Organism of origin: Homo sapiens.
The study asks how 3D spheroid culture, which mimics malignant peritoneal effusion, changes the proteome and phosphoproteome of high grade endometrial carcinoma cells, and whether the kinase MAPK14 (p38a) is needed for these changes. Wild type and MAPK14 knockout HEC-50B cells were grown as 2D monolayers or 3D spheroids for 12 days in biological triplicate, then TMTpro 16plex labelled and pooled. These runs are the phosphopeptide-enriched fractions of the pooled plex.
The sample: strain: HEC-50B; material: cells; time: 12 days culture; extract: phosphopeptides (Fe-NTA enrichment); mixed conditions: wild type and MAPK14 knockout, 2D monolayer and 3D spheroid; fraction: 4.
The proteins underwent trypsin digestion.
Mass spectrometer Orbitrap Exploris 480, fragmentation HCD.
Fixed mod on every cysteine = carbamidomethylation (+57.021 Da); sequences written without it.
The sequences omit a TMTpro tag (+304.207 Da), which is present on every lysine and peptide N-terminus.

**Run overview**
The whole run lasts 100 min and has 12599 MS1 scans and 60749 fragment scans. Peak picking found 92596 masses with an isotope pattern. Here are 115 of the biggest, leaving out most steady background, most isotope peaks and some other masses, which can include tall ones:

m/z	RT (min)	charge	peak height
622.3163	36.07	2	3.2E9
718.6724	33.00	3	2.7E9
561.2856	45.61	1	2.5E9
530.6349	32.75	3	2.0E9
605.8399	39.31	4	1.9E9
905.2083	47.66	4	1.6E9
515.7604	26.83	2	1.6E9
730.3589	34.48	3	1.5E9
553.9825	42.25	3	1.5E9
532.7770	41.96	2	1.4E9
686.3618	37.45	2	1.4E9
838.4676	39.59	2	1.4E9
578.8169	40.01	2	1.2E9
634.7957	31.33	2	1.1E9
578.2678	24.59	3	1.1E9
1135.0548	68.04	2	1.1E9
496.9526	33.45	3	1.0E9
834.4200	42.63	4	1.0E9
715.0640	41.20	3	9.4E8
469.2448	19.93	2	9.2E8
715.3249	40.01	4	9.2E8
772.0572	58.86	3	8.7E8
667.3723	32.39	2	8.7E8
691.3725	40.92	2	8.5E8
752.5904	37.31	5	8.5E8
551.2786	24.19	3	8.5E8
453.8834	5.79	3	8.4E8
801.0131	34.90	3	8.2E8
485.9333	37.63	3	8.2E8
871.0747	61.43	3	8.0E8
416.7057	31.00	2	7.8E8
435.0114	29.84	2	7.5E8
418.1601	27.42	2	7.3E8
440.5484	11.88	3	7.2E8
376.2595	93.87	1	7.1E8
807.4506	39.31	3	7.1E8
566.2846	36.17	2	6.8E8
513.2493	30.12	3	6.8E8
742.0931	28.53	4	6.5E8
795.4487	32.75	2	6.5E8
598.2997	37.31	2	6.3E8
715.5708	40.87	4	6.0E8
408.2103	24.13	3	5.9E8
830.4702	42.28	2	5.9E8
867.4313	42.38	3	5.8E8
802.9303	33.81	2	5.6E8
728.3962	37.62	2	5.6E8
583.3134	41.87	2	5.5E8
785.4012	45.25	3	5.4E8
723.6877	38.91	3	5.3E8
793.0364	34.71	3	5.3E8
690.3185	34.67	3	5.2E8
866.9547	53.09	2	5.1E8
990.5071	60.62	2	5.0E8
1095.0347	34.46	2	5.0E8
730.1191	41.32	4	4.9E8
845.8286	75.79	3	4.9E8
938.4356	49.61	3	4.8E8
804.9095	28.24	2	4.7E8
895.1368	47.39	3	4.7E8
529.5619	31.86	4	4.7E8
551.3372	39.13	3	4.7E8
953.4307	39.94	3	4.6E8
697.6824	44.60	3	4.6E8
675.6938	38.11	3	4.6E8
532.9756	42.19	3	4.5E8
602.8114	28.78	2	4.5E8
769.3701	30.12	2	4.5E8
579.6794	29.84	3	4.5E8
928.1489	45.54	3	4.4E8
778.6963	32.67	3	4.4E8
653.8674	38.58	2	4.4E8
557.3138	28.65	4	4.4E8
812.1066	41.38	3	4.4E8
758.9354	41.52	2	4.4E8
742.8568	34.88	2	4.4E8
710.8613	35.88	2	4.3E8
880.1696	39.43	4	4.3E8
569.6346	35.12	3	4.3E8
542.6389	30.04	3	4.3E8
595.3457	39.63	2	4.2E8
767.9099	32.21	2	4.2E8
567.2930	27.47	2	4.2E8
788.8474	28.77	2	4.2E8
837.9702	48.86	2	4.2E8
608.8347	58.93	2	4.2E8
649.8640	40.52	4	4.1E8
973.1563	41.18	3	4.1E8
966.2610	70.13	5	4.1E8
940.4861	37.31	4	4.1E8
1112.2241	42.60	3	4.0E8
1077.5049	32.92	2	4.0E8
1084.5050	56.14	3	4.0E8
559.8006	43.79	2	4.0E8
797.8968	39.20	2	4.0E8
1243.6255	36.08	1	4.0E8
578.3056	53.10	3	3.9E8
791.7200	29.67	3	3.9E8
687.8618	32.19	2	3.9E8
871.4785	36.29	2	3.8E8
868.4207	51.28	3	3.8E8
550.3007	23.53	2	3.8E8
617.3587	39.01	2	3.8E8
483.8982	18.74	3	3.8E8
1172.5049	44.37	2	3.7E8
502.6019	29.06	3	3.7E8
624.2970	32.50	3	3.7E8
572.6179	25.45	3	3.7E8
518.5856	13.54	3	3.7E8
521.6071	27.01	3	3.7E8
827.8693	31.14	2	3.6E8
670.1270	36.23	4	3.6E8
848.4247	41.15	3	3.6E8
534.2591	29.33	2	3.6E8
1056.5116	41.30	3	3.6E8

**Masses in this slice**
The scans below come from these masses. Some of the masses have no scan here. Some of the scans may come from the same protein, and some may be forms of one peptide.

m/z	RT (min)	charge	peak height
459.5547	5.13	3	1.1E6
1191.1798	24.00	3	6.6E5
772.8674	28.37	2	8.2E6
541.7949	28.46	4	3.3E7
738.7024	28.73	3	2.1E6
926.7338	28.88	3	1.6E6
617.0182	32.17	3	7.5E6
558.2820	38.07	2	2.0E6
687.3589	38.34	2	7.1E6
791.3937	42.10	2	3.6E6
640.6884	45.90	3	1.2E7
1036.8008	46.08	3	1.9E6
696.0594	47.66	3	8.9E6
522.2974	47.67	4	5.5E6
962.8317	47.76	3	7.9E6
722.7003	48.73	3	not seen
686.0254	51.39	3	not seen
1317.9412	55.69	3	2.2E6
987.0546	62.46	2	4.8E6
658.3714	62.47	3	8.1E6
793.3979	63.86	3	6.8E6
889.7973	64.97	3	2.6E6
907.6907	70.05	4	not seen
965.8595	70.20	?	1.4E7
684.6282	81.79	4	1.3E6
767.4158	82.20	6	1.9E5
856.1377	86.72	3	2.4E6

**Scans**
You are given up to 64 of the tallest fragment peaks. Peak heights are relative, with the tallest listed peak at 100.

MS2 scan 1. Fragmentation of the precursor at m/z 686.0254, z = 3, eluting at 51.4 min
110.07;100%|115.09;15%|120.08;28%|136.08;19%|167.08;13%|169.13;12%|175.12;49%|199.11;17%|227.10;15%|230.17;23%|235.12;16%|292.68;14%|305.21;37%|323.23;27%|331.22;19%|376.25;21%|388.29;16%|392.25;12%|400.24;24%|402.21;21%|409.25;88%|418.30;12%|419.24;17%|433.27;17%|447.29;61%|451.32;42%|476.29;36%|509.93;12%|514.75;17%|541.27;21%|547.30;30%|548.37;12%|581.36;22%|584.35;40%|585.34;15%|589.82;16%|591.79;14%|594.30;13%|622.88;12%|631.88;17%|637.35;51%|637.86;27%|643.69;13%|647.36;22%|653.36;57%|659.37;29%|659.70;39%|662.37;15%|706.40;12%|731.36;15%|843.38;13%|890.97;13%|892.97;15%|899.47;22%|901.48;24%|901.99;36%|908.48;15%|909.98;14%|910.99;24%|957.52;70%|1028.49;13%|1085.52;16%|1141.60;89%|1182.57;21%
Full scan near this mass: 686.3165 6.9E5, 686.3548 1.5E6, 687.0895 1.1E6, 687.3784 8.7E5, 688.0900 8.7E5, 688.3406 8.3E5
Matched peaks: {"y1+": 175.12, "y3+": 419.24, "y4+": 547.30, "y8+": 957.52, "y10+": 1141.60, "b1+": 418.30, "b3++": 331.22, "y3-NH3+": 402.21, "b5-H3PO4++": 409.25, "b7-H2O++": 541.27, "b11-H3PO4++": 706.40, "precursor-H3PO4+++": 653.36, "immonium F": 120.08, "tag ion": 305.21}
Proposed sequence: ISRSS(+79.97)PSPALEQPFR (confidence 85%) / ISRS(+79.97)SPSPALEQPFR (confidence 10%)

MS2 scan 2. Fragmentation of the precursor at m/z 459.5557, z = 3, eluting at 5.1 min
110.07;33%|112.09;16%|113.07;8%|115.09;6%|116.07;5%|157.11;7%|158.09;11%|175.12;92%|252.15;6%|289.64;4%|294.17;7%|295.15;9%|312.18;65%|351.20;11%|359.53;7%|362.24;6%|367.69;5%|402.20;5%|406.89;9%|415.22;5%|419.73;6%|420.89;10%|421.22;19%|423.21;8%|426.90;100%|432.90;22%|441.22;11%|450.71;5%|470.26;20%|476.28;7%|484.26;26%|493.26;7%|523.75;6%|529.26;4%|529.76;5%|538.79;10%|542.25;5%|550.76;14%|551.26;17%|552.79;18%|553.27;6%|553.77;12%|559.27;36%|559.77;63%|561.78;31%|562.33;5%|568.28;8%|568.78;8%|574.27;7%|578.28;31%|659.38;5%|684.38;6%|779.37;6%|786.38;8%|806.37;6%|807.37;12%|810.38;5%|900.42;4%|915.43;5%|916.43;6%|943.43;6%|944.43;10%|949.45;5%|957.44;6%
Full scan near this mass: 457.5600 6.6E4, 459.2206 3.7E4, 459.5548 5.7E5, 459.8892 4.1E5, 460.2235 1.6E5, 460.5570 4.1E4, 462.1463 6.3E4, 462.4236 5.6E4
Matched peaks: {"y1+": 175.12, "y2+": 312.18, "y3+": 441.22, "y4+": 578.28, "y4++": 289.64, "y5++": 367.69, "b1+": 362.24, "b2+": 476.28, "y1-H2O+": 157.11, "y1-NH3+": 158.09, "y2-H2O+": 294.17, "y2-NH3+": 295.15, "y3-H2O+": 423.21, "y6-H3PO4++": 402.20, "b4-H3PO4++": 351.20, "b5-H3PO4++": 419.73, "b6-H3PO4++": 484.26, "b7-H3PO4++": 552.79, "precursor-H3PO4+++": 426.90, "immonium H": 110.07, "immonium R-NH3": 112.09}
Proposed sequence: GNS(+79.97)RHEHR (confidence 99%)

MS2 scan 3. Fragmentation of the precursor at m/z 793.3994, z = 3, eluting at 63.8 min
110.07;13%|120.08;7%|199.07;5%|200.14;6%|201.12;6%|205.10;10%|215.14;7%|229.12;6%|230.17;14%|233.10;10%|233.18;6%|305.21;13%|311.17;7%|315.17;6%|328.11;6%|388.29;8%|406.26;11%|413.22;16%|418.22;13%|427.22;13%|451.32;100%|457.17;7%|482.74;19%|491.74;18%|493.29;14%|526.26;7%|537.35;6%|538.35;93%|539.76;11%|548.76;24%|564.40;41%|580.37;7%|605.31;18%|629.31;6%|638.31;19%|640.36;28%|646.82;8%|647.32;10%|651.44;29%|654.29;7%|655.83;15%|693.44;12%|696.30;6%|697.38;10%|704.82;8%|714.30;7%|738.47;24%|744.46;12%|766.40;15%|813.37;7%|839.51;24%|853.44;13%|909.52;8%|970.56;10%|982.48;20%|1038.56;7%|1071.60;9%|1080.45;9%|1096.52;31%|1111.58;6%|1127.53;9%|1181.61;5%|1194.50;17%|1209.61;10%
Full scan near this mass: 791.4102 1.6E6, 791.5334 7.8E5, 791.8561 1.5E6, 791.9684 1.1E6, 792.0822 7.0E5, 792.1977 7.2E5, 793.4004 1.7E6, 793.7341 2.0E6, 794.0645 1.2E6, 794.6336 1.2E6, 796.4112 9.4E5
Matched peaks: {"y1+": 451.32, "y2+": 538.35, "y3+": 651.44, "y4+": 738.47, "y5+": 839.51, "y6+": 970.56, "y7+": 1071.60, "b1+": 406.26, "b2+": 493.29, "b3+": 640.36, "b4+": 697.38, "b7+": 1080.45, "b8+": 1194.50, "b5-H3PO4+": 766.40, "b6-H3PO4+": 853.44, "b7-H3PO4+": 982.48, "b8-H3PO4+": 1096.52, "b9-H3PO4+": 1209.61, "internal-SL": 201.12, "internal-TM-CO": 205.10, "internal-IT": 215.14, "internal-TM": 233.10, "immonium F": 120.08, "tag ion": 305.21}
Proposed sequence: TSFGS(+79.97)SENITMTSLSK (confidence 70%) / TSFGSS(+79.97)ENITMTSLSK (confidence 25%)

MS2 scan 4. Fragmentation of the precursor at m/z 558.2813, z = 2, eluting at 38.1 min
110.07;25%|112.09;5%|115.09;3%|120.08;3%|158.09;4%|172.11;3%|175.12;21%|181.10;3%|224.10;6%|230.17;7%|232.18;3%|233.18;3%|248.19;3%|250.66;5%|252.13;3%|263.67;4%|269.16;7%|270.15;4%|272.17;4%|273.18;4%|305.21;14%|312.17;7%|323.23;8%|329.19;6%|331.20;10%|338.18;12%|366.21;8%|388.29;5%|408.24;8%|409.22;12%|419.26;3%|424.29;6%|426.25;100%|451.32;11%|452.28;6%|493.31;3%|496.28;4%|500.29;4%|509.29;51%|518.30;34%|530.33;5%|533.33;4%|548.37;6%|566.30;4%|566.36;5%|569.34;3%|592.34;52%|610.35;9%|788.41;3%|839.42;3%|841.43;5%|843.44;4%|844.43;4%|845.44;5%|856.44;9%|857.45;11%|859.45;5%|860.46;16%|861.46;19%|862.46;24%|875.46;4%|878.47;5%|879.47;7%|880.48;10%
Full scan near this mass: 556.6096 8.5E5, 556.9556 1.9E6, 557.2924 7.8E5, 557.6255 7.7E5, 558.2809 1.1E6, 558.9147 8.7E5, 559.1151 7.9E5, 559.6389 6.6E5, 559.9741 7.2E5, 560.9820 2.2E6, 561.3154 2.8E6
Matched peaks: {"y1+": 175.12, "y3+": 329.19, "y4+": 426.25, "b1+": 452.28, "y1-NH3+": 158.09, "y3-NH3+": 312.17, "y4-H2O+": 408.24, "y4-NH3+": 409.22, "y6-H3PO4+": 566.30, "b3-H3PO4+": 592.34, "a1+": 424.29, "precursor-H3PO4++": 509.29, "internal-PPG": 252.13, "immonium R-NH3": 112.09, "immonium F": 120.08, "tag ion": 305.21}
Proposed sequence: FGT(+79.97)PPGR (confidence 95%)

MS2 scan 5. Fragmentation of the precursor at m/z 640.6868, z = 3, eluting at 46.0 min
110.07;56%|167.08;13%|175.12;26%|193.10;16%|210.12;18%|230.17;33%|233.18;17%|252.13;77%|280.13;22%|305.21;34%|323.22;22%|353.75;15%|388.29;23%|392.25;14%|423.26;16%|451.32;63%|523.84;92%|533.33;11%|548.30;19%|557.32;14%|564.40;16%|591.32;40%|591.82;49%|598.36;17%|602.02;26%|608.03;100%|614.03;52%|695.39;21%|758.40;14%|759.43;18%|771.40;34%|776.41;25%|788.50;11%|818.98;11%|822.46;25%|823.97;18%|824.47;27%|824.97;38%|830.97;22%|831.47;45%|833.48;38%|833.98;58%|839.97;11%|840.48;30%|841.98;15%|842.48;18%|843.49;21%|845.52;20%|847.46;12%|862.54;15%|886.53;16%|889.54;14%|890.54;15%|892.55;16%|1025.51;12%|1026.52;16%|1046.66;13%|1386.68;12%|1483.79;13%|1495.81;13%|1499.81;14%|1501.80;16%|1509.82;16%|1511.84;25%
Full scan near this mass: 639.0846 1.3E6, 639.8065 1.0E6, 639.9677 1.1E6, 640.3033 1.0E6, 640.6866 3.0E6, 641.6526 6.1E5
Matched peaks: {"y1+": 451.32, "y5+": 862.54, "y7+": 1046.66, "y7++": 523.84, "b1+": 392.25, "y4-NH3+": 788.50, "y5-NH3+": 845.52, "y5-NH3++": 423.26, "b3-H3PO4+": 548.30, "b5-H3PO4+": 776.41, "precursor-H3PO4+++": 608.03, "tag ion": 305.21}
Proposed sequence: SS(+79.97)SLDALGPTRK (confidence 60%) / SSS(+79.97)LDALGPTRK (confidence 35%)

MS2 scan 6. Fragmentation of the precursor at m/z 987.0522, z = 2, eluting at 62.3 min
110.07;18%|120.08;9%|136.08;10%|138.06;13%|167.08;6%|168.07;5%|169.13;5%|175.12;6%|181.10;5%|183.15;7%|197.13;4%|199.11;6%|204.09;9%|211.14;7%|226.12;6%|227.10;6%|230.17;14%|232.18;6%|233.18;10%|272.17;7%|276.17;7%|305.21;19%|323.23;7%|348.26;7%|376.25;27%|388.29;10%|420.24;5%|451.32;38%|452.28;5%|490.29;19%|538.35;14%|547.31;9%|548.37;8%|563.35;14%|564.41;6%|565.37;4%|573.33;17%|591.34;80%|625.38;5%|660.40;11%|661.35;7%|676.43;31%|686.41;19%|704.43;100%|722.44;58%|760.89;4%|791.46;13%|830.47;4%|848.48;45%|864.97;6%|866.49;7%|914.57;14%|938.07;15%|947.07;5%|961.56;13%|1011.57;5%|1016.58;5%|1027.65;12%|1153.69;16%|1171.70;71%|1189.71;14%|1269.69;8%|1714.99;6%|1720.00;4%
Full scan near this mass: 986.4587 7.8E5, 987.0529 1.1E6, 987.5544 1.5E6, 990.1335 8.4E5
Matched peaks: {"y1+": 451.32, "y2+": 538.35, "y3+": 625.38, "y4+": 722.44, "b1+": 376.25, "b2+": 490.29, "b3+": 591.34, "b4+": 704.43, "b6+": 914.57, "b7+": 1027.65, "y5-H3PO4+": 791.46, "y6-H3PO4+": 848.48, "y7-H3PO4+": 961.56, "y9-H3PO4+": 1171.70, "b3-H2O+": 573.33, "b4-H2O+": 686.41, "b9-H3PO4+": 1153.69, "a1+": 348.26, "a3+": 563.35, "a4+": 676.43, "precursor-H3PO4++": 938.07, "internal-IP-CO": 183.15, "internal-IP": 211.14, "tag ion": 305.21}
Proposed sequence: ANTIPIIGS(+79.97)PSSK (confidence 99%)

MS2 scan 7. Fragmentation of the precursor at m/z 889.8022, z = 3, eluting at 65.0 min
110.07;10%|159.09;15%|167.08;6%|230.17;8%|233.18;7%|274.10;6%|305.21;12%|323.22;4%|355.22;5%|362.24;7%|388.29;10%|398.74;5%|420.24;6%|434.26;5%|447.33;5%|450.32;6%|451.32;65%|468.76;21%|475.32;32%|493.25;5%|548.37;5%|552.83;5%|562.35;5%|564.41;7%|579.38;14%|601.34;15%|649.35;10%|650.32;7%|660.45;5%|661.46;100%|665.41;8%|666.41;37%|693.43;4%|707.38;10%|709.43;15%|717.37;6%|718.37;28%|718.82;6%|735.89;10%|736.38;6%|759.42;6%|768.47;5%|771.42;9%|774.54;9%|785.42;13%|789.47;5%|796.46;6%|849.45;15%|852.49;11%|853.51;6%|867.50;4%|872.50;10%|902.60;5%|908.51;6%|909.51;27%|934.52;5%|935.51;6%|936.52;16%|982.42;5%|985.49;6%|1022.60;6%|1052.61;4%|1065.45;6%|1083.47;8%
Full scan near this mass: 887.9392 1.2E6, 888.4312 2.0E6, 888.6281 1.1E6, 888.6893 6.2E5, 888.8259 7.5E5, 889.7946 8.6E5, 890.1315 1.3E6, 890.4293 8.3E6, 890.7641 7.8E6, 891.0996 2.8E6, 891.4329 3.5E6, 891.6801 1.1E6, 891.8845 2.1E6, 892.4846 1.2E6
Matched peaks: {"y1+": 451.32, "y2+": 564.41, "y3+": 661.46, "y4+": 774.54, "y5+": 902.60, "b1+": 362.24, "b2+": 475.32, "b4+": 709.43, "b4++": 355.22, "b5+": 796.46, "b5++": 398.74, "b6+": 867.50, "b6++": 434.26, "y12-H3PO4++": 768.47, "b7-H3PO4+": 936.52, "b7-H3PO4++": 468.76, "b10-H3PO4++": 650.32, "a2+": 447.33, "immonium H": 110.07, "tag ion": 305.21}
Proposed sequence: GIPHSAS(+79.97)PVS(+79.97)PDGVQIPLK (confidence 99%)

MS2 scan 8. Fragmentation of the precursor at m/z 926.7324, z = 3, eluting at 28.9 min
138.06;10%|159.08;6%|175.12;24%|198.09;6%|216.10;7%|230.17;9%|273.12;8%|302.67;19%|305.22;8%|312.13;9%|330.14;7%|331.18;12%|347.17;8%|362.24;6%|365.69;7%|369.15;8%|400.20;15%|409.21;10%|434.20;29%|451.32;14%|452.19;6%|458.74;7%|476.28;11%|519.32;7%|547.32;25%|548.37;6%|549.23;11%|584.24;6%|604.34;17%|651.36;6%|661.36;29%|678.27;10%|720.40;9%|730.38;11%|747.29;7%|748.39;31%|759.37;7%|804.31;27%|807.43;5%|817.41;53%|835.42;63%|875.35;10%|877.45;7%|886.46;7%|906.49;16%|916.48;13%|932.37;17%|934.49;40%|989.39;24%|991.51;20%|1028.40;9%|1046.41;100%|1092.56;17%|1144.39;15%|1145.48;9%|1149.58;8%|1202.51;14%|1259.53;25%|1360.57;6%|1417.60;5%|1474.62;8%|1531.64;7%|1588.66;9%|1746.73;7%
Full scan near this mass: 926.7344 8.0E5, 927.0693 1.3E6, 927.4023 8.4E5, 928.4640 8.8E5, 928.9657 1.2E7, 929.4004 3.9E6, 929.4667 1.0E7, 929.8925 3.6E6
Matched peaks: {"y1+": 175.12, "y3+": 347.17, "y4+": 434.20, "y5+": 549.23, "y6+": 678.27, "y12+": 1144.39, "b1+": 362.24, "b3+": 476.28, "b4+": 547.32, "b5+": 604.34, "b6+": 661.36, "b7+": 748.39, "b8+": 835.42, "b9+": 934.49, "b10+": 991.51, "b11+": 1092.56, "b12+": 1149.58, "y2-NH3+": 273.12, "y3-NH3+": 330.14, "y7-H3PO4+": 747.29, "y8-H3PO4+": 804.31, "y9-H3PO4+": 875.35, "y10-H3PO4+": 932.37, "y11-H3PO4+": 989.39, "y12-H3PO4+": 1046.41, "y13-H3PO4+": 1145.48, "y14-H3PO4+": 1202.51, "y15-H3PO4+": 1259.53, "y16-H3PO4+": 1360.57, "y17-H3PO4+": 1417.60, "y18-H3PO4+": 1474.62, "y19-H3PO4+": 1531.64, "y20-H3PO4+": 1588.66, "y22-H3PO4+": 1746.73, "b7-H2O+": 730.38, "b8-H2O+": 817.41, "b9-H2O+": 916.48, "a4+": 519.32, "a7+": 720.40, "a8+": 807.43, "a9+": 906.49, "internal-GT": 159.08, "internal-GTG-H2O": 198.09, "internal-GTG": 216.10, "tag ion": 305.22}
Proposed sequence: GGGAGGSSVGTGGGGTGGVGGGAGS(+79.97)EDSGDR (confidence 99%)

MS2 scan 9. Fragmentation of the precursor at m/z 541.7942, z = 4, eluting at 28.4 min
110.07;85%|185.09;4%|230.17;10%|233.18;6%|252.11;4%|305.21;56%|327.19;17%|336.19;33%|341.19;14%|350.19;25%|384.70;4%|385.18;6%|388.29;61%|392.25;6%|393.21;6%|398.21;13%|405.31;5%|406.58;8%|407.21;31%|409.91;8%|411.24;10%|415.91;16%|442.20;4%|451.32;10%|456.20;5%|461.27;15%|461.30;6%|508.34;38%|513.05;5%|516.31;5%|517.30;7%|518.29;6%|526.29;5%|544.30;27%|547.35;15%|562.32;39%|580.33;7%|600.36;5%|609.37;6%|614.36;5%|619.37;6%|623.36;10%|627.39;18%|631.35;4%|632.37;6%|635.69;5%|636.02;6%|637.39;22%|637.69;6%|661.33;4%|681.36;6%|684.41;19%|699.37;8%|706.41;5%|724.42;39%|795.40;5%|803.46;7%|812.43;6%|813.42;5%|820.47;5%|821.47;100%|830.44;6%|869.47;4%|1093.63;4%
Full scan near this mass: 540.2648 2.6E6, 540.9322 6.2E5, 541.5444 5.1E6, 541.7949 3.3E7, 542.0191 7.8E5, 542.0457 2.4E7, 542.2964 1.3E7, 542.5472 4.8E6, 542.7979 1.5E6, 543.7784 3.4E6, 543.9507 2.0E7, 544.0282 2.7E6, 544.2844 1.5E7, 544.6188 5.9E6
Matched peaks: {"y1+": 451.32, "y2+": 508.34, "y3+": 637.39, "y4+": 724.42, "y5+": 821.47, "y5++": 411.24, "y6++": 627.39, "y7++": 684.41, "y9++": 803.46, "b1+": 392.25, "b5++": 456.20, "y3-H2O+": 619.37, "y4-H2O+": 706.41, "b2-H3PO4+": 461.27, "b3-H3PO4+": 562.32, "b4-H3PO4+": 699.37, "b4-H3PO4++": 350.19, "b5-H3PO4+": 813.42, "b5-H3PO4++": 407.21, "b6-H3PO4++": 623.36, "precursor-H3PO4++++": 517.30, "internal-PS": 185.09, "internal-HN": 252.11, "internal-NK": 547.35, "immonium H": 110.07, "tag ion": 305.21}
Proposed sequence: SS(+79.97)THNKPSEGK (confidence 55%) / SST(+79.97)HNKPSEGK (confidence 40%)

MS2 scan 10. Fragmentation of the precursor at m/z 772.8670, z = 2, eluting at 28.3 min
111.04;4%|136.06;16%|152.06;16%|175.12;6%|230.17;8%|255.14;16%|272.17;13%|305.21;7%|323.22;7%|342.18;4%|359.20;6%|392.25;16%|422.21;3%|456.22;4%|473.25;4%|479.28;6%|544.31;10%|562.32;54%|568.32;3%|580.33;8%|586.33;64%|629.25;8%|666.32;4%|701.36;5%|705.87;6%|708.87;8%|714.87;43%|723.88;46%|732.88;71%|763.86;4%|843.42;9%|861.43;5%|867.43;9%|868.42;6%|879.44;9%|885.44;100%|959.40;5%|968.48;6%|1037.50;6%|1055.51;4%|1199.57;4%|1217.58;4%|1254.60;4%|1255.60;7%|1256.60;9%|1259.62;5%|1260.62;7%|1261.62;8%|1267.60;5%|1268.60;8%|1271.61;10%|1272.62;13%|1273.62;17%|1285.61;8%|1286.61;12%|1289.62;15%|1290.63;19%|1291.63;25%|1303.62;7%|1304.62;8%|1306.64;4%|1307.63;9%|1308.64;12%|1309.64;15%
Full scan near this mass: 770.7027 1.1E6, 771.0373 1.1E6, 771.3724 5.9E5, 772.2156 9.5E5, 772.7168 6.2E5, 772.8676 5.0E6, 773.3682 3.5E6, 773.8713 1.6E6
Matched peaks: {"y1+": 175.12, "y2+": 272.17, "y3+": 359.20, "y4+": 473.25, "y5+": 586.33, "y6+": 701.36, "y8+": 885.44, "b1+": 392.25, "b2+": 479.28, "b6+": 959.40, "y2-NH3+": 255.14, "y3-NH3+": 342.18, "y4-NH3+": 456.22, "y5-H2O+": 568.32, "y8-H2O+": 867.43, "y8-NH3+": 868.42, "y9-H3PO4+": 968.48, "y10-H3PO4+": 1055.51, "b3-H3PO4+": 562.32, "b6-H3PO4+": 861.43, "precursor-H3PO4++": 723.88, "precursor-H2O++": 763.86, "tag ion": 305.21}
Proposed sequence: SST(+79.97)PSDINSPR (confidence 98%)

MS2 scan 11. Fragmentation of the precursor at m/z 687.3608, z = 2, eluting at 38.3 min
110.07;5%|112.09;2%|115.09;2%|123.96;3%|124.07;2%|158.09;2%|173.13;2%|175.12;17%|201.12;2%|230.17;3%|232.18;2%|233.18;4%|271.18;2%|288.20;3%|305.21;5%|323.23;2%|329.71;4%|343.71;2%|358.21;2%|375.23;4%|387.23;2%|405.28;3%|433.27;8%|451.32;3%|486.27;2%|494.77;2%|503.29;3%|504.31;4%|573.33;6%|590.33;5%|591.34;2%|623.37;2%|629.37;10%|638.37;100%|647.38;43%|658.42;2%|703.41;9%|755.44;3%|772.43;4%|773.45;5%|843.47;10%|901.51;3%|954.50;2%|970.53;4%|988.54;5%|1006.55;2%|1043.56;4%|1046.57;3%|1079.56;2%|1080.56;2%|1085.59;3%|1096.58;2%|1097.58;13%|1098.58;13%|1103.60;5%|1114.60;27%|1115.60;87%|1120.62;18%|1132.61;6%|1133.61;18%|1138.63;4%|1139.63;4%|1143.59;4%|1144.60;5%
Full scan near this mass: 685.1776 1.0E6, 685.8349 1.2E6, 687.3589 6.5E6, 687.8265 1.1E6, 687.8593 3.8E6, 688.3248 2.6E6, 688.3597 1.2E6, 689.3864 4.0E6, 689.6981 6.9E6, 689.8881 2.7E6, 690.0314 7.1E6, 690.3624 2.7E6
Matched peaks: {"y1+": 175.12, "y2+": 288.20, "y3+": 375.23, "y4+": 503.29, "y5+": 590.33, "y6+": 703.41, "b1+": 433.27, "b2+": 504.31, "y1-NH3+": 158.09, "y2-NH3+": 271.18, "y3-NH3+": 358.21, "y4-NH3+": 486.27, "y7-H3PO4+": 772.43, "y8-H3PO4+": 843.47, "b3-H3PO4+": 573.33, "b5-H3PO4+": 773.45, "b6-H3PO4+": 901.51, "b7-H3PO4+": 988.54, "a1+": 405.28, "precursor-H3PO4++": 638.37, "immonium R-NH3": 112.09, "tag ion": 305.21}
Proposed sequence: QAS(+79.97)LSQSIR (confidence 99%)

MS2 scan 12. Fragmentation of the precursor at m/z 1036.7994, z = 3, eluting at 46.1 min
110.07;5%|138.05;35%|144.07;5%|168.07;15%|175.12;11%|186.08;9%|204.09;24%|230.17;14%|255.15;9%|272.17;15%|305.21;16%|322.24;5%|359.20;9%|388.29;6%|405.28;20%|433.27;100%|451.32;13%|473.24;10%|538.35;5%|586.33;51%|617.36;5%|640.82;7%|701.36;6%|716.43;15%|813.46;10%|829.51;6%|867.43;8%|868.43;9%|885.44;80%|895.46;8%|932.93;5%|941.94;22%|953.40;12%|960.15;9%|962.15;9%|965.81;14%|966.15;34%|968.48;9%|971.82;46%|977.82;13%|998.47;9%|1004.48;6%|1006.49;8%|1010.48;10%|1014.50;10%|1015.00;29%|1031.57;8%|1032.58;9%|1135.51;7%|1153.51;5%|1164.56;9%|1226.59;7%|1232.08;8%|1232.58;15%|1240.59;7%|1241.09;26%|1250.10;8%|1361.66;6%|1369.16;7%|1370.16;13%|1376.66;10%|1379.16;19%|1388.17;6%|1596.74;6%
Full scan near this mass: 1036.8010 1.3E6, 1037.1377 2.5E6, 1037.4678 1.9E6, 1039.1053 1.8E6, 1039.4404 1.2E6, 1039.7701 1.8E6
Matched peaks: {"y1+": 175.12, "y2+": 272.17, "y3+": 359.20, "y4+": 473.24, "y5+": 586.33, "y6+": 701.36, "y8+": 885.44, "b1+": 433.27, "b3+": 617.36, "b4+": 716.43, "b5+": 829.51, "b7+": 1031.57, "y2-NH3+": 255.15, "y8-H2O+": 867.43, "y9-H3PO4+": 968.48, "a1+": 405.28, "tag ion": 305.21, "b7+ iso1": 1032.58}
Proposed sequence: QPSVISDAS(+79.97)AAEGDRSST(+79.97)PSDINSPR (confidence 30%) / QPSVIS(+79.97)DASAAEGDRSST(+79.97)PSDINSPR (confidence 25%) / QPSVISDASAAEGDRS(+79.97)ST(+79.97)PSDINSPR (confidence 15%) / QPSVISDASAAEGDRSS(+79.97)T(+79.97)PSDINSPR (confidence 15%)

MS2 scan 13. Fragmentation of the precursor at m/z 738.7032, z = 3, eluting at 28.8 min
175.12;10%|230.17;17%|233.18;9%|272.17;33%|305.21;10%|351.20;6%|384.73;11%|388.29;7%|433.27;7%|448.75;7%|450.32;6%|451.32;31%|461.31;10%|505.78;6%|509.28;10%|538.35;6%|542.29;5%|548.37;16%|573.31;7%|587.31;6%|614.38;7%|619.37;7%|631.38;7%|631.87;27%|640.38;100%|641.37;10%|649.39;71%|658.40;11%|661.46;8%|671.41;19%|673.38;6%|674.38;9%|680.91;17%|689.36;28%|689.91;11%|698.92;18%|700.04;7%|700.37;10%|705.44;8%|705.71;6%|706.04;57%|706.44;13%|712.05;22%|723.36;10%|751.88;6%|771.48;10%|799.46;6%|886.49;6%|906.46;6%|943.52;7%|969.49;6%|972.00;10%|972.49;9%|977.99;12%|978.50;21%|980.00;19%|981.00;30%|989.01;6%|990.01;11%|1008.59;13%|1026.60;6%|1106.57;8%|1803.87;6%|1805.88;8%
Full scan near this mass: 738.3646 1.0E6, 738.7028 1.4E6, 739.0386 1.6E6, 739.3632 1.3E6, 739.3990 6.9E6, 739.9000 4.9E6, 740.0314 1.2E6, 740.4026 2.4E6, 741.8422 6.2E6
Matched peaks: {"y1+": 451.32, "y2+": 614.38, "y3+": 671.41, "y4+": 799.46, "y5+": 886.49, "y6+": 943.52, "y7+": 1106.57, "b1+": 461.31, "b4-H3PO4++": 384.73, "b5-H3PO4++": 448.75, "b7-H3PO4++": 505.78, "b8-H3PO4++": 587.31, "b11-H3PO4++": 723.36, "b12-H3PO4++": 751.88, "precursor-H3PO4+++": 706.04, "tag ion": 305.21}
Proposed sequence: RTHS(+79.97)QGGYGSQGYK (confidence 80%) / RT(+79.97)HSQGGYGSQGYK (confidence 20%)

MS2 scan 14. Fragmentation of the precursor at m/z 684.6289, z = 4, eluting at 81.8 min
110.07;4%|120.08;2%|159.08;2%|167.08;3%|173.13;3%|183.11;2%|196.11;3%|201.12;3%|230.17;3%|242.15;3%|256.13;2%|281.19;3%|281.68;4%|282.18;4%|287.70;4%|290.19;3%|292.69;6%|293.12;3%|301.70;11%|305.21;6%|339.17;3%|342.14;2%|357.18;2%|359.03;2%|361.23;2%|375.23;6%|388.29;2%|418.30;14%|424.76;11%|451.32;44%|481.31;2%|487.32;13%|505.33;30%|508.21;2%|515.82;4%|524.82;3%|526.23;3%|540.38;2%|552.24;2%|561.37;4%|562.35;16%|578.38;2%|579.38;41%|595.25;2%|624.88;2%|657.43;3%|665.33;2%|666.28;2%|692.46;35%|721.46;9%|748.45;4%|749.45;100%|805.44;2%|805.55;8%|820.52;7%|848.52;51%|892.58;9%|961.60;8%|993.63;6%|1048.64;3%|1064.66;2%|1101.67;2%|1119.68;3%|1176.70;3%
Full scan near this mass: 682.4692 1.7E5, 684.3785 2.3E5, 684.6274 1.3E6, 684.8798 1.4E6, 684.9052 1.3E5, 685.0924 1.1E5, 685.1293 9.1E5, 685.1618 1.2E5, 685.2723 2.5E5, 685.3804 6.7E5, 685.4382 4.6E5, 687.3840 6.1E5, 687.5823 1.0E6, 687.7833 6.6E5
Matched peaks: {"y1+": 451.32, "y2+": 579.38, "y2++": 290.19, "y3+": 692.46, "y4+": 805.55, "y5+": 892.58, "y6+": 993.63, "y7+": 1064.66, "y9++": 624.88, "b1+": 418.30, "b2+": 505.33, "b4+": 749.45, "b5+": 848.52, "b6+": 961.60, "b7+": 1048.64, "b8+": 1119.68, "b9+": 1176.70, "y2-H2O+": 561.37, "y2-NH3+": 562.35, "y2-NH3++": 281.68, "b2-H2O+": 487.32, "b8-H2O+": 1101.67, "a4+": 721.46, "a5+": 820.52, "internal-SA": 159.08, "internal-LS-CO": 173.13, "internal-LS-H2O": 183.11, "internal-LS": 201.12, "internal-LQ": 242.15, "internal-PSA": 256.13, "internal-PSAT": 357.18, "immonium F": 120.08, "tag ion": 305.21}
Proposed sequence: LSPFVLSAGSGS(+79.97)PSATSILQK (confidence 75%) / LSPFVLSAGS(+79.97)GSPSATSILQK (confidence 20%)

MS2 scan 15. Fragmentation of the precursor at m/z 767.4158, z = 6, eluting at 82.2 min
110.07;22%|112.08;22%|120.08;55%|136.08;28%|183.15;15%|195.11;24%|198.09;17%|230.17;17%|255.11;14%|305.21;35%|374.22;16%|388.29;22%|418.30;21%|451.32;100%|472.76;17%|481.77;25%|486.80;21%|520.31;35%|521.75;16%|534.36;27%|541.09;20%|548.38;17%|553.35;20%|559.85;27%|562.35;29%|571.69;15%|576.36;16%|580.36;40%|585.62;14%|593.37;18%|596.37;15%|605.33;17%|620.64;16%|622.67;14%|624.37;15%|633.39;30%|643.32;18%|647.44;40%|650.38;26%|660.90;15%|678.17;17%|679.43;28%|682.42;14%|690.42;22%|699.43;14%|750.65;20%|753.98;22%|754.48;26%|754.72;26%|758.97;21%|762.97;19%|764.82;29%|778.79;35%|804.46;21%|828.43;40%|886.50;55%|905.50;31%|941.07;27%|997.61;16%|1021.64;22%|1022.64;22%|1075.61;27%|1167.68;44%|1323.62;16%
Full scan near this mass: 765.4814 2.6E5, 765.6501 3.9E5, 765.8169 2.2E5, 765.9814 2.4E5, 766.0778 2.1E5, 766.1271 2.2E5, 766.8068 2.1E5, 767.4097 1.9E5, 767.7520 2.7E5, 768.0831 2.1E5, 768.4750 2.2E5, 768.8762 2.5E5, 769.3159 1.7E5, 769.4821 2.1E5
Matched peaks: {"y1+": 451.32, "y2+": 580.36, "y3+": 679.43, "y13++": 941.07, "y14++": 997.61, "y18++": 1167.68, "y18+++": 778.79, "y21+++": 886.50, "b3+": 520.31, "b4+": 633.39, "b5+": 690.42, "b7+": 804.46, "b8+": 905.50, "b10+": 1075.61, "y2-H2O+": 562.35, "immonium H": 110.07, "immonium F": 120.08, "tag ion": 305.21}
Proposed sequence: GGTLGGGTLGPPS(+79.97)PPGAPSPPEPGGEIELVFRPHPLLVEK (confidence 45%) / GGTLGGGTLGPPSPPGAPS(+79.97)PPEPGGEIELVFRPHPLLVEK (confidence 40%)

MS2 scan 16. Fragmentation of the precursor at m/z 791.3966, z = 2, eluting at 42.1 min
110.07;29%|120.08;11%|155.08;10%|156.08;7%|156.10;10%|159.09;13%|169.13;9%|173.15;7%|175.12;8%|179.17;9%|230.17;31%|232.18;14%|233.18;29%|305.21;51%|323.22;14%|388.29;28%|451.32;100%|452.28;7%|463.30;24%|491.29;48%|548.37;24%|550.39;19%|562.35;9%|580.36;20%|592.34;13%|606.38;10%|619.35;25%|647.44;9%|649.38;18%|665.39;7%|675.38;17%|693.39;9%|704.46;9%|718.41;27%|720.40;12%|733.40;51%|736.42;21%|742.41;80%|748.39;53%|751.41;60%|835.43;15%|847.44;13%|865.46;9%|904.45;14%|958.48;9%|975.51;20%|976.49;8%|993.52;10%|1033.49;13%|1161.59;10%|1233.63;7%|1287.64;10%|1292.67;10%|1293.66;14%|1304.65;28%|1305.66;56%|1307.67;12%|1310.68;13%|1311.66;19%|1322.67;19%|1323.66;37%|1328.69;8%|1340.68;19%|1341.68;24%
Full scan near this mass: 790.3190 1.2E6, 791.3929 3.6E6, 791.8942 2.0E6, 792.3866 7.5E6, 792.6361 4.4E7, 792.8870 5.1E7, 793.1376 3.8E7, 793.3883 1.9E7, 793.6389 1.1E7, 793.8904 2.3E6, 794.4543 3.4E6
Matched peaks: {"y1+": 451.32, "y2+": 580.36, "b1+": 491.29, "b2+": 619.35, "b3+": 748.39, "b4+": 835.43, "y2-H2O+": 562.35, "y3-H3PO4+": 649.38, "y4-H3PO4+": 736.42, "y5-H3PO4+": 865.46, "y6-H3PO4+": 993.52, "b5-H3PO4+": 904.45, "b6-H3PO4+": 1033.49, "a1+": 463.30, "a3+": 720.40, "precursor-H3PO4++": 742.41, "immonium W": 159.09, "tag ion": 305.21}
Proposed sequence: WQESS(+79.97)EK (confidence 95%)

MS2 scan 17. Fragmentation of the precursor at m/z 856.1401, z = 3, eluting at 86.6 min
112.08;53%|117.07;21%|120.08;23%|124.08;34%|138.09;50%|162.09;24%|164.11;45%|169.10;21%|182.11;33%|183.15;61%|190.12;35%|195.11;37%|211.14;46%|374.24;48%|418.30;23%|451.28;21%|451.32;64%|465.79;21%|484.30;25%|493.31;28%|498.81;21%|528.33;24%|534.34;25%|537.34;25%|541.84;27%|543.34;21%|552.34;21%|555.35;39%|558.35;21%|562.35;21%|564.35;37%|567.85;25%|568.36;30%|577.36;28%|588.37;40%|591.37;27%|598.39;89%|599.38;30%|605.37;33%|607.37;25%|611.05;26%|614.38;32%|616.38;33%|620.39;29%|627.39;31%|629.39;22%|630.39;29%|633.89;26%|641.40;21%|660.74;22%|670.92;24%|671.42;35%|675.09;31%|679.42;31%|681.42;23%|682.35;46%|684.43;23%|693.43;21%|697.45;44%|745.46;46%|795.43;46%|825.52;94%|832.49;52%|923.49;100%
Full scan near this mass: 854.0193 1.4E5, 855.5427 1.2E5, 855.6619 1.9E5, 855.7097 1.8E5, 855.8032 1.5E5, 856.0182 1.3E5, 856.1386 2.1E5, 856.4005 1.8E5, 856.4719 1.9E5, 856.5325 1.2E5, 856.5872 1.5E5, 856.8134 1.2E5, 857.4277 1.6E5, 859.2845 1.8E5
Matched peaks: {"y1+": 451.32, "y2+": 598.39, "y3+": 745.46, "y4+": 832.49, "b3+": 682.35, "b4+": 795.43, "b5+": 923.49, "b4-H3PO4+": 697.45, "b5-H3PO4+": 825.52, "immonium F": 120.08}
Proposed sequence: S(+79.97)PLLQPIIEGETASFFK picked at isotope +1 (confidence 90%)

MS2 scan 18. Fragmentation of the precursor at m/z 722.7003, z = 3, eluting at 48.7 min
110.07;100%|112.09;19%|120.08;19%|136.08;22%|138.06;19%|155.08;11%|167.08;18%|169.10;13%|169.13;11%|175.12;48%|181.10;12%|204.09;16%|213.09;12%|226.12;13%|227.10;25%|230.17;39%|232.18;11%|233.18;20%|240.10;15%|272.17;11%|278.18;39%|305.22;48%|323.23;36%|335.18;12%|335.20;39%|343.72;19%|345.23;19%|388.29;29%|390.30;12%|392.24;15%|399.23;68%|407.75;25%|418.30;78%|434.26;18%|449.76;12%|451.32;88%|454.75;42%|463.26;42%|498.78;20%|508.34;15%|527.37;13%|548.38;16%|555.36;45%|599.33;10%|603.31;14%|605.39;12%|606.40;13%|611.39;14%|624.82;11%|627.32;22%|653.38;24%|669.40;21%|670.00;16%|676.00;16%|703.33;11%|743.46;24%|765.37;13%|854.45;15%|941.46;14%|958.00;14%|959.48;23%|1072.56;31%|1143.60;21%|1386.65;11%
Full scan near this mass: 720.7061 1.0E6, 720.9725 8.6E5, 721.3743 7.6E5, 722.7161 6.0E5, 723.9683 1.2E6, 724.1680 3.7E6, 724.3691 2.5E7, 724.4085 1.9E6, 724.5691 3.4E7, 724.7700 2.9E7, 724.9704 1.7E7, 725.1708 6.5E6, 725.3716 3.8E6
Matched peaks: {"y1+": 175.12, "y3+": 345.23, "y5+": 603.31, "b1+": 418.30, "b2+": 555.36, "b2++": 278.18, "b3+": 669.40, "b3++": 335.20, "b4++": 399.23, "b5++": 463.26, "b6++": 498.78, "y9-H3PO4+": 959.48, "y10-H3PO4+": 1072.56, "y11-H3PO4+": 1143.60, "b5-NH3++": 454.75, "a1+": 390.30, "a2+": 527.37, "immonium H": 110.07, "immonium R-NH3": 112.09, "tag ion": 305.22}
Proposed sequence: LHNQQALSS(+79.97)SIEEGLR (confidence 40%) / LHNQQALSSS(+79.97)IEEGLR (confidence 30%) / LHNQQALS(+79.97)SSIEEGLR (confidence 25%)

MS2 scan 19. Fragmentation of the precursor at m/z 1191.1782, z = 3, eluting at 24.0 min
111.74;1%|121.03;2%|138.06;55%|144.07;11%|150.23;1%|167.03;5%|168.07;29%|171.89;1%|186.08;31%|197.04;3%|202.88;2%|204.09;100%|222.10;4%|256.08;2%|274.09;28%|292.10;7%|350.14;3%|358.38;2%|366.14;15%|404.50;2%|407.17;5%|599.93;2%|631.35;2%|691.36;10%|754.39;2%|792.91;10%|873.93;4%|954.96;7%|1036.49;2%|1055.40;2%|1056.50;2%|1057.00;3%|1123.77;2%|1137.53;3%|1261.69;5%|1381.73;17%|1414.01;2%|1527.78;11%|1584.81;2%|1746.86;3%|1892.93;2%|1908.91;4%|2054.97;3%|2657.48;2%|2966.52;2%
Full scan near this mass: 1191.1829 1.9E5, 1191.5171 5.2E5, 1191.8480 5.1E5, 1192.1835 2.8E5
Matched peaks: none made
Proposed sequence: no reliable match

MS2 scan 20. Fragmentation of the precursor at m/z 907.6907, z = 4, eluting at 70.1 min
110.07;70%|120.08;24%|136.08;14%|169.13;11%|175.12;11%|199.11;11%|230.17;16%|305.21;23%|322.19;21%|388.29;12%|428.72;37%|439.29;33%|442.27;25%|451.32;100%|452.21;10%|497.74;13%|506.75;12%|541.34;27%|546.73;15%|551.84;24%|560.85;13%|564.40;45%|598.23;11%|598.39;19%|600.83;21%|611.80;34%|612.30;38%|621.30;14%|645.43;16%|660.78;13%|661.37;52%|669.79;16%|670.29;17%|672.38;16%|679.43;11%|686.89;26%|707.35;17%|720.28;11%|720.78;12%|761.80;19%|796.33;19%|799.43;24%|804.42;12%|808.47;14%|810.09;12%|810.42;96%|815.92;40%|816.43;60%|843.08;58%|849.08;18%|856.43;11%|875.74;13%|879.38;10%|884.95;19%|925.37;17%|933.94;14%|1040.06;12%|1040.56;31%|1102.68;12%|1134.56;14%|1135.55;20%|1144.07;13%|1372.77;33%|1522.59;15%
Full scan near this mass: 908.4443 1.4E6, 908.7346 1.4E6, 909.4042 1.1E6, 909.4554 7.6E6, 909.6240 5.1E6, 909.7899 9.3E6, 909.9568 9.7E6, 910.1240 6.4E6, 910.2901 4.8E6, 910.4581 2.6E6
Matched peaks: {"y1+": 451.32, "y2+": 564.40, "y3+": 679.43, "y4+": 808.47, "y10+": 1372.77, "y10++": 686.89, "y17++": 1040.06, "b1+": 442.27, "b2+": 541.34, "b3+": 672.38, "b5-H3PO4+": 856.43, "b5-H3PO4++": 428.72, "b9-H3PO4++": 669.79, "internal-PPAAD": 452.21, "immonium H": 110.07, "tag ion": 305.21, "b9-H3PO4++ iso1": 670.29}
Proposed sequence: HVMS(+79.97)DSS(+79.97)LDLPTVSGQHPPAADIEDLK (confidence 45%) / HVMS(+79.97)DS(+79.97)SLDLPTVSGQHPPAADIEDLK (confidence 40%)

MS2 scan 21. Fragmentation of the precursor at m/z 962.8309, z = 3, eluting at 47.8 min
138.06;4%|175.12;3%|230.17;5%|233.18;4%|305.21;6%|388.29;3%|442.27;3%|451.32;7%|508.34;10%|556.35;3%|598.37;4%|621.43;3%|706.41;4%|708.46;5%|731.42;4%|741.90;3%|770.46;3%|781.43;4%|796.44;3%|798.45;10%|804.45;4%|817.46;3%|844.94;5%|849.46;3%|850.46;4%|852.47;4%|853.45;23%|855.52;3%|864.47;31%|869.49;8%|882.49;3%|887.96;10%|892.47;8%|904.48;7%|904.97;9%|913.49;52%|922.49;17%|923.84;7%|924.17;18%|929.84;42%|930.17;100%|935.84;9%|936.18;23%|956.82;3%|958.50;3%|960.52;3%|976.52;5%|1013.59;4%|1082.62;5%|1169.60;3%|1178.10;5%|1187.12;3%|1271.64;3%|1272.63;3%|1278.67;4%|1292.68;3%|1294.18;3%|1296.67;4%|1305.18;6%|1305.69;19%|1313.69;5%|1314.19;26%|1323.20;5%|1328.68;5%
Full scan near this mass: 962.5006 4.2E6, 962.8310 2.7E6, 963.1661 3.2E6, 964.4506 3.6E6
Matched peaks: {"y1+": 451.32, "y2+": 508.34, "y3+": 621.43, "y4+": 708.46, "y5+": 855.52, "y7+": 1013.59, "b1+": 442.27, "b2+": 598.37, "b4+": 798.45, "b5+": 869.49, "b10++": 731.42, "b12++": 853.45, "y8-H3PO4+": 1082.62, "y11-H3PO4++": 741.90, "b4-NH3+": 781.43, "b5-NH3+": 852.47, "b12-NH3++": 844.94, "b13-H3PO4++": 887.96, "a4+": 770.46, "precursor-H3PO4+++": 929.84, "precursor-NH3+++": 956.82, "tag ion": 305.21, "precursor-H3PO4+++ iso1": 930.17}
Proposed sequence: HRAEAPPLEREDS(+79.97)GTFSLGK picked at isotope +1 (confidence 98%)

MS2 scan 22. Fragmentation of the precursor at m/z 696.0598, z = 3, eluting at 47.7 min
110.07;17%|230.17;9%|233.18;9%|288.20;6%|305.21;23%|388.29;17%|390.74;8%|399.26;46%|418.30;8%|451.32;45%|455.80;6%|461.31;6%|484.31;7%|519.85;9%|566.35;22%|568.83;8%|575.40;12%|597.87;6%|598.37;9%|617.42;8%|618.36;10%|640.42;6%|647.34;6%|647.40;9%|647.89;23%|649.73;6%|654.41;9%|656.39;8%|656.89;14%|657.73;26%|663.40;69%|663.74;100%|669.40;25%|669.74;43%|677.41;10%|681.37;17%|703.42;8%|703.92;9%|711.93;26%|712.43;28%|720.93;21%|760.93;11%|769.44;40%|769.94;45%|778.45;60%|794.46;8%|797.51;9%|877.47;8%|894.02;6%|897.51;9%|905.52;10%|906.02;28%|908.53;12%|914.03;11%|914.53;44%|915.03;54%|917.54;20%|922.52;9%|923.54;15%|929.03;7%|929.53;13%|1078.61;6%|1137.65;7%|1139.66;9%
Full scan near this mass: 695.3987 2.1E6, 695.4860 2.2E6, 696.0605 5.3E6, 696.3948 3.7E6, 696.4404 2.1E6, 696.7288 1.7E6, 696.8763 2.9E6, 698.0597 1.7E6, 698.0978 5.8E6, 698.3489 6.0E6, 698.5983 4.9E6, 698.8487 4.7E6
Matched peaks: {"y1+": 451.32, "y2+": 566.35, "y3+": 681.37, "y4+": 794.46, "y5+": 922.52, "y7+": 1078.61, "b1+": 461.31, "b2+": 617.42, "b4-H3PO4+": 797.51, "b4-H2O+": 877.47, "b4-H3PO4++": 399.26, "b5-H3PO4++": 455.80, "b6-H3PO4++": 484.31, "b8-H3PO4++": 597.87, "b10-H3PO4++": 711.93, "b11-H3PO4++": 769.44, "precursor-H3PO4+++": 663.40, "tag ion": 305.21, "b8-H3PO4++ iso1": 598.37, "precursor-H3PO4+++ iso1": 663.74, "b10-H3PO4++ iso1": 712.43, "b11-H3PO4++ iso1": 769.94}
Proposed sequence: RRPT(+79.97)LGVQLDDK (confidence 99%)

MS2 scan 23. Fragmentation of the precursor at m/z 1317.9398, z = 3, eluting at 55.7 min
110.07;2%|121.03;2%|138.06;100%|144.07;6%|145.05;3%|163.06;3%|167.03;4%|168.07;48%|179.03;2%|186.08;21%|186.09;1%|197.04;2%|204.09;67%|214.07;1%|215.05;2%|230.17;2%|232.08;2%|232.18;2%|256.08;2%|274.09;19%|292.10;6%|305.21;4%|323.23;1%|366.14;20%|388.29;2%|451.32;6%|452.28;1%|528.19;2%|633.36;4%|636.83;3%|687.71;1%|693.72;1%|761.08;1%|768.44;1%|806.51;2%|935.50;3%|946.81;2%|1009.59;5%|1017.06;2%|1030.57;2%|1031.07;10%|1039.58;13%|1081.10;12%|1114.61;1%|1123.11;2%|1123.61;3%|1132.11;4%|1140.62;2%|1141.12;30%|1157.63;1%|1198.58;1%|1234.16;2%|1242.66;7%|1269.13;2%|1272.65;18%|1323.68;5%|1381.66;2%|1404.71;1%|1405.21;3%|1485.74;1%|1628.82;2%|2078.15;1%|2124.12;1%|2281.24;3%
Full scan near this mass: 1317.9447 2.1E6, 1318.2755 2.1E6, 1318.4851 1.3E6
Matched peaks: {"y1+": 451.32, "y5+": 806.51, "b3+": 633.36, "b7+": 1157.63, "b8+": 1272.65, "b8++": 636.83, "HexNAc fragment": 138.06, "HexNAc fragment": 144.07, "HexNAc-2H2O": 168.07, "HexNAc-H2O": 186.08, "HexNAc": 204.09, "NeuAc-H2O": 274.09, "NeuAc": 292.10, "HexHexNAc": 366.14, "Hex2HexNAc": 528.19, "Y1+++": 761.08, "Y0++": 1039.58, "Y1++": 1141.12, "Y2++": 1242.66, "Y3++": 1323.68, "Y4++": 1404.71, "Y5++": 1485.74, "Y0+": 2078.15, "Y1+": 2281.24, "tag ion": 305.21, "Y4++ iso1": 1405.21}
Proposed sequence: GRDIYTFDGALN(+1872.65)K picked at isotope +1 (confidence 90%)

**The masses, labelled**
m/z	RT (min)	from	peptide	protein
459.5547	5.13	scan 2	GNS(+79.97)RHEHR	SPATS2L
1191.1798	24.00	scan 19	unknown	-
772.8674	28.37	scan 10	SST(+79.97)PSDINSPR	KAZN
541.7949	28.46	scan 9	SS(+79.97)THNKPSEGK (site uncertain)	SPATS2L
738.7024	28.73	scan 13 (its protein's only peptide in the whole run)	RTHS(+79.97)QGGYGSQGYK (site uncertain)	FARSA (rests on one peptide)
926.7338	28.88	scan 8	GGGAGGSSVGTGGGGTGGVGGGAGS(+79.97)EDSGDR	RING1
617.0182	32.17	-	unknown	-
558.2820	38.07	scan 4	FGT(+79.97)PPGR	KAZN
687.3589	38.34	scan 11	QAS(+79.97)LSQSIR	RHBDF2
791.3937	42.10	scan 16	WQESS(+79.97)EK	RHBDF2
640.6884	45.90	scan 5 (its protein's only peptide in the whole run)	SS(+79.97)SLDALGPTRK (site uncertain)	C1orf198 (rests on one peptide)
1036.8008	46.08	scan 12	QPSVISDAS(+79.97)AAEGDRSST(+79.97)PSDINSPR (site uncertain)	KAZN
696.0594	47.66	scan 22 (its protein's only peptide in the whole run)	RRPT(+79.97)LGVQLDDK	THOC5 (rests on one peptide)
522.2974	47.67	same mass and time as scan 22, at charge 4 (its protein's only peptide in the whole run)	RRPT(+79.97)LGVQLDDK	THOC5 (rests on one peptide)
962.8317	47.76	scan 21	HRAEAPPLEREDS(+79.97)GTFSLGK picked at isotope +1	PRKRA
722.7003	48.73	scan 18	LHNQQALSS(+79.97)SIEEGLR (site uncertain)	RING1
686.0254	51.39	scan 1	ISRSS(+79.97)PSPALEQPFR (site uncertain)	SYNRG
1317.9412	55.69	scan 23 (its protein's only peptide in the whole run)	GRDIYTFDGALN(+1872.65)K picked at isotope +1	CD47 (rests on one peptide)
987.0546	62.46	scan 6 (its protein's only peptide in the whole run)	ANTIPIIGS(+79.97)PSSK	FAM13A (rests on one peptide)
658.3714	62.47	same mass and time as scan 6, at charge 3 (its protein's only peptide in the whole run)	ANTIPIIGS(+79.97)PSSK	FAM13A (rests on one peptide)
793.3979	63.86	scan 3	TSFGS(+79.97)SENITMTSLSK (site uncertain)	SYNRG
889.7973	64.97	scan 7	GIPHSAS(+79.97)PVS(+79.97)PDGVQIPLK	RHBDF2
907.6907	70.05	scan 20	HVMS(+79.97)DSS(+79.97)LDLPTVSGQHPPAADIEDLK (site uncertain)	SYNRG
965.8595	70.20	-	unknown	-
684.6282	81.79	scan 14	LSPFVLSAGSGS(+79.97)PSATSILQK (site uncertain)	SYNRG
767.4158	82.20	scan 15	GGTLGGGTLGPPS(+79.97)PPGAPSPPEPGGEIELVFRPHPLLVEK (site uncertain)	RING1
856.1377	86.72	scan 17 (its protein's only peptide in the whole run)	S(+79.97)PLLQPIIEGETASFFK picked at isotope +1	FAM13A (rests on one peptide)

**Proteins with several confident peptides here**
- Scans 1, 3, 14 and 20: 4 peptides of Synergin gamma (SYNRG, Q9UMZ2). These scans cover residues 849-875, 908-928, 931-946 and 1081-1095 of its 1314 residues.
- Scans 2 and 9: 2 peptides of SPATS2-like protein (SPATS2L, Q9NUQ6). These scans cover residues 391-401 and 465-472 of its 558 residues.
- Scans 4, 10 and 12: 3 peptides of Kazrin (KAZN, Q674X7). These scans cover residues 316-341 and 693-699 of its 775 residues.
- Scans 6 and 17: 2 peptides of Protein FAM13A (FAM13A, O94988). These scans cover residues 848-860 and 863-879 of its 1023 residues.
- Scans 7, 11 and 16: 3 peptides of Inactive rhomboid protein 2 (RHBDF2, Q6PJF5). These scans cover residues 98-104, 111-119 and 319-337 of its 856 residues.
- Scans 8, 15 and 18: 3 peptides of E3 ubiquitin-protein ligase RING1 (RING1, Q06587). These scans cover residues 131-146 and 205-275 of its 406 residues.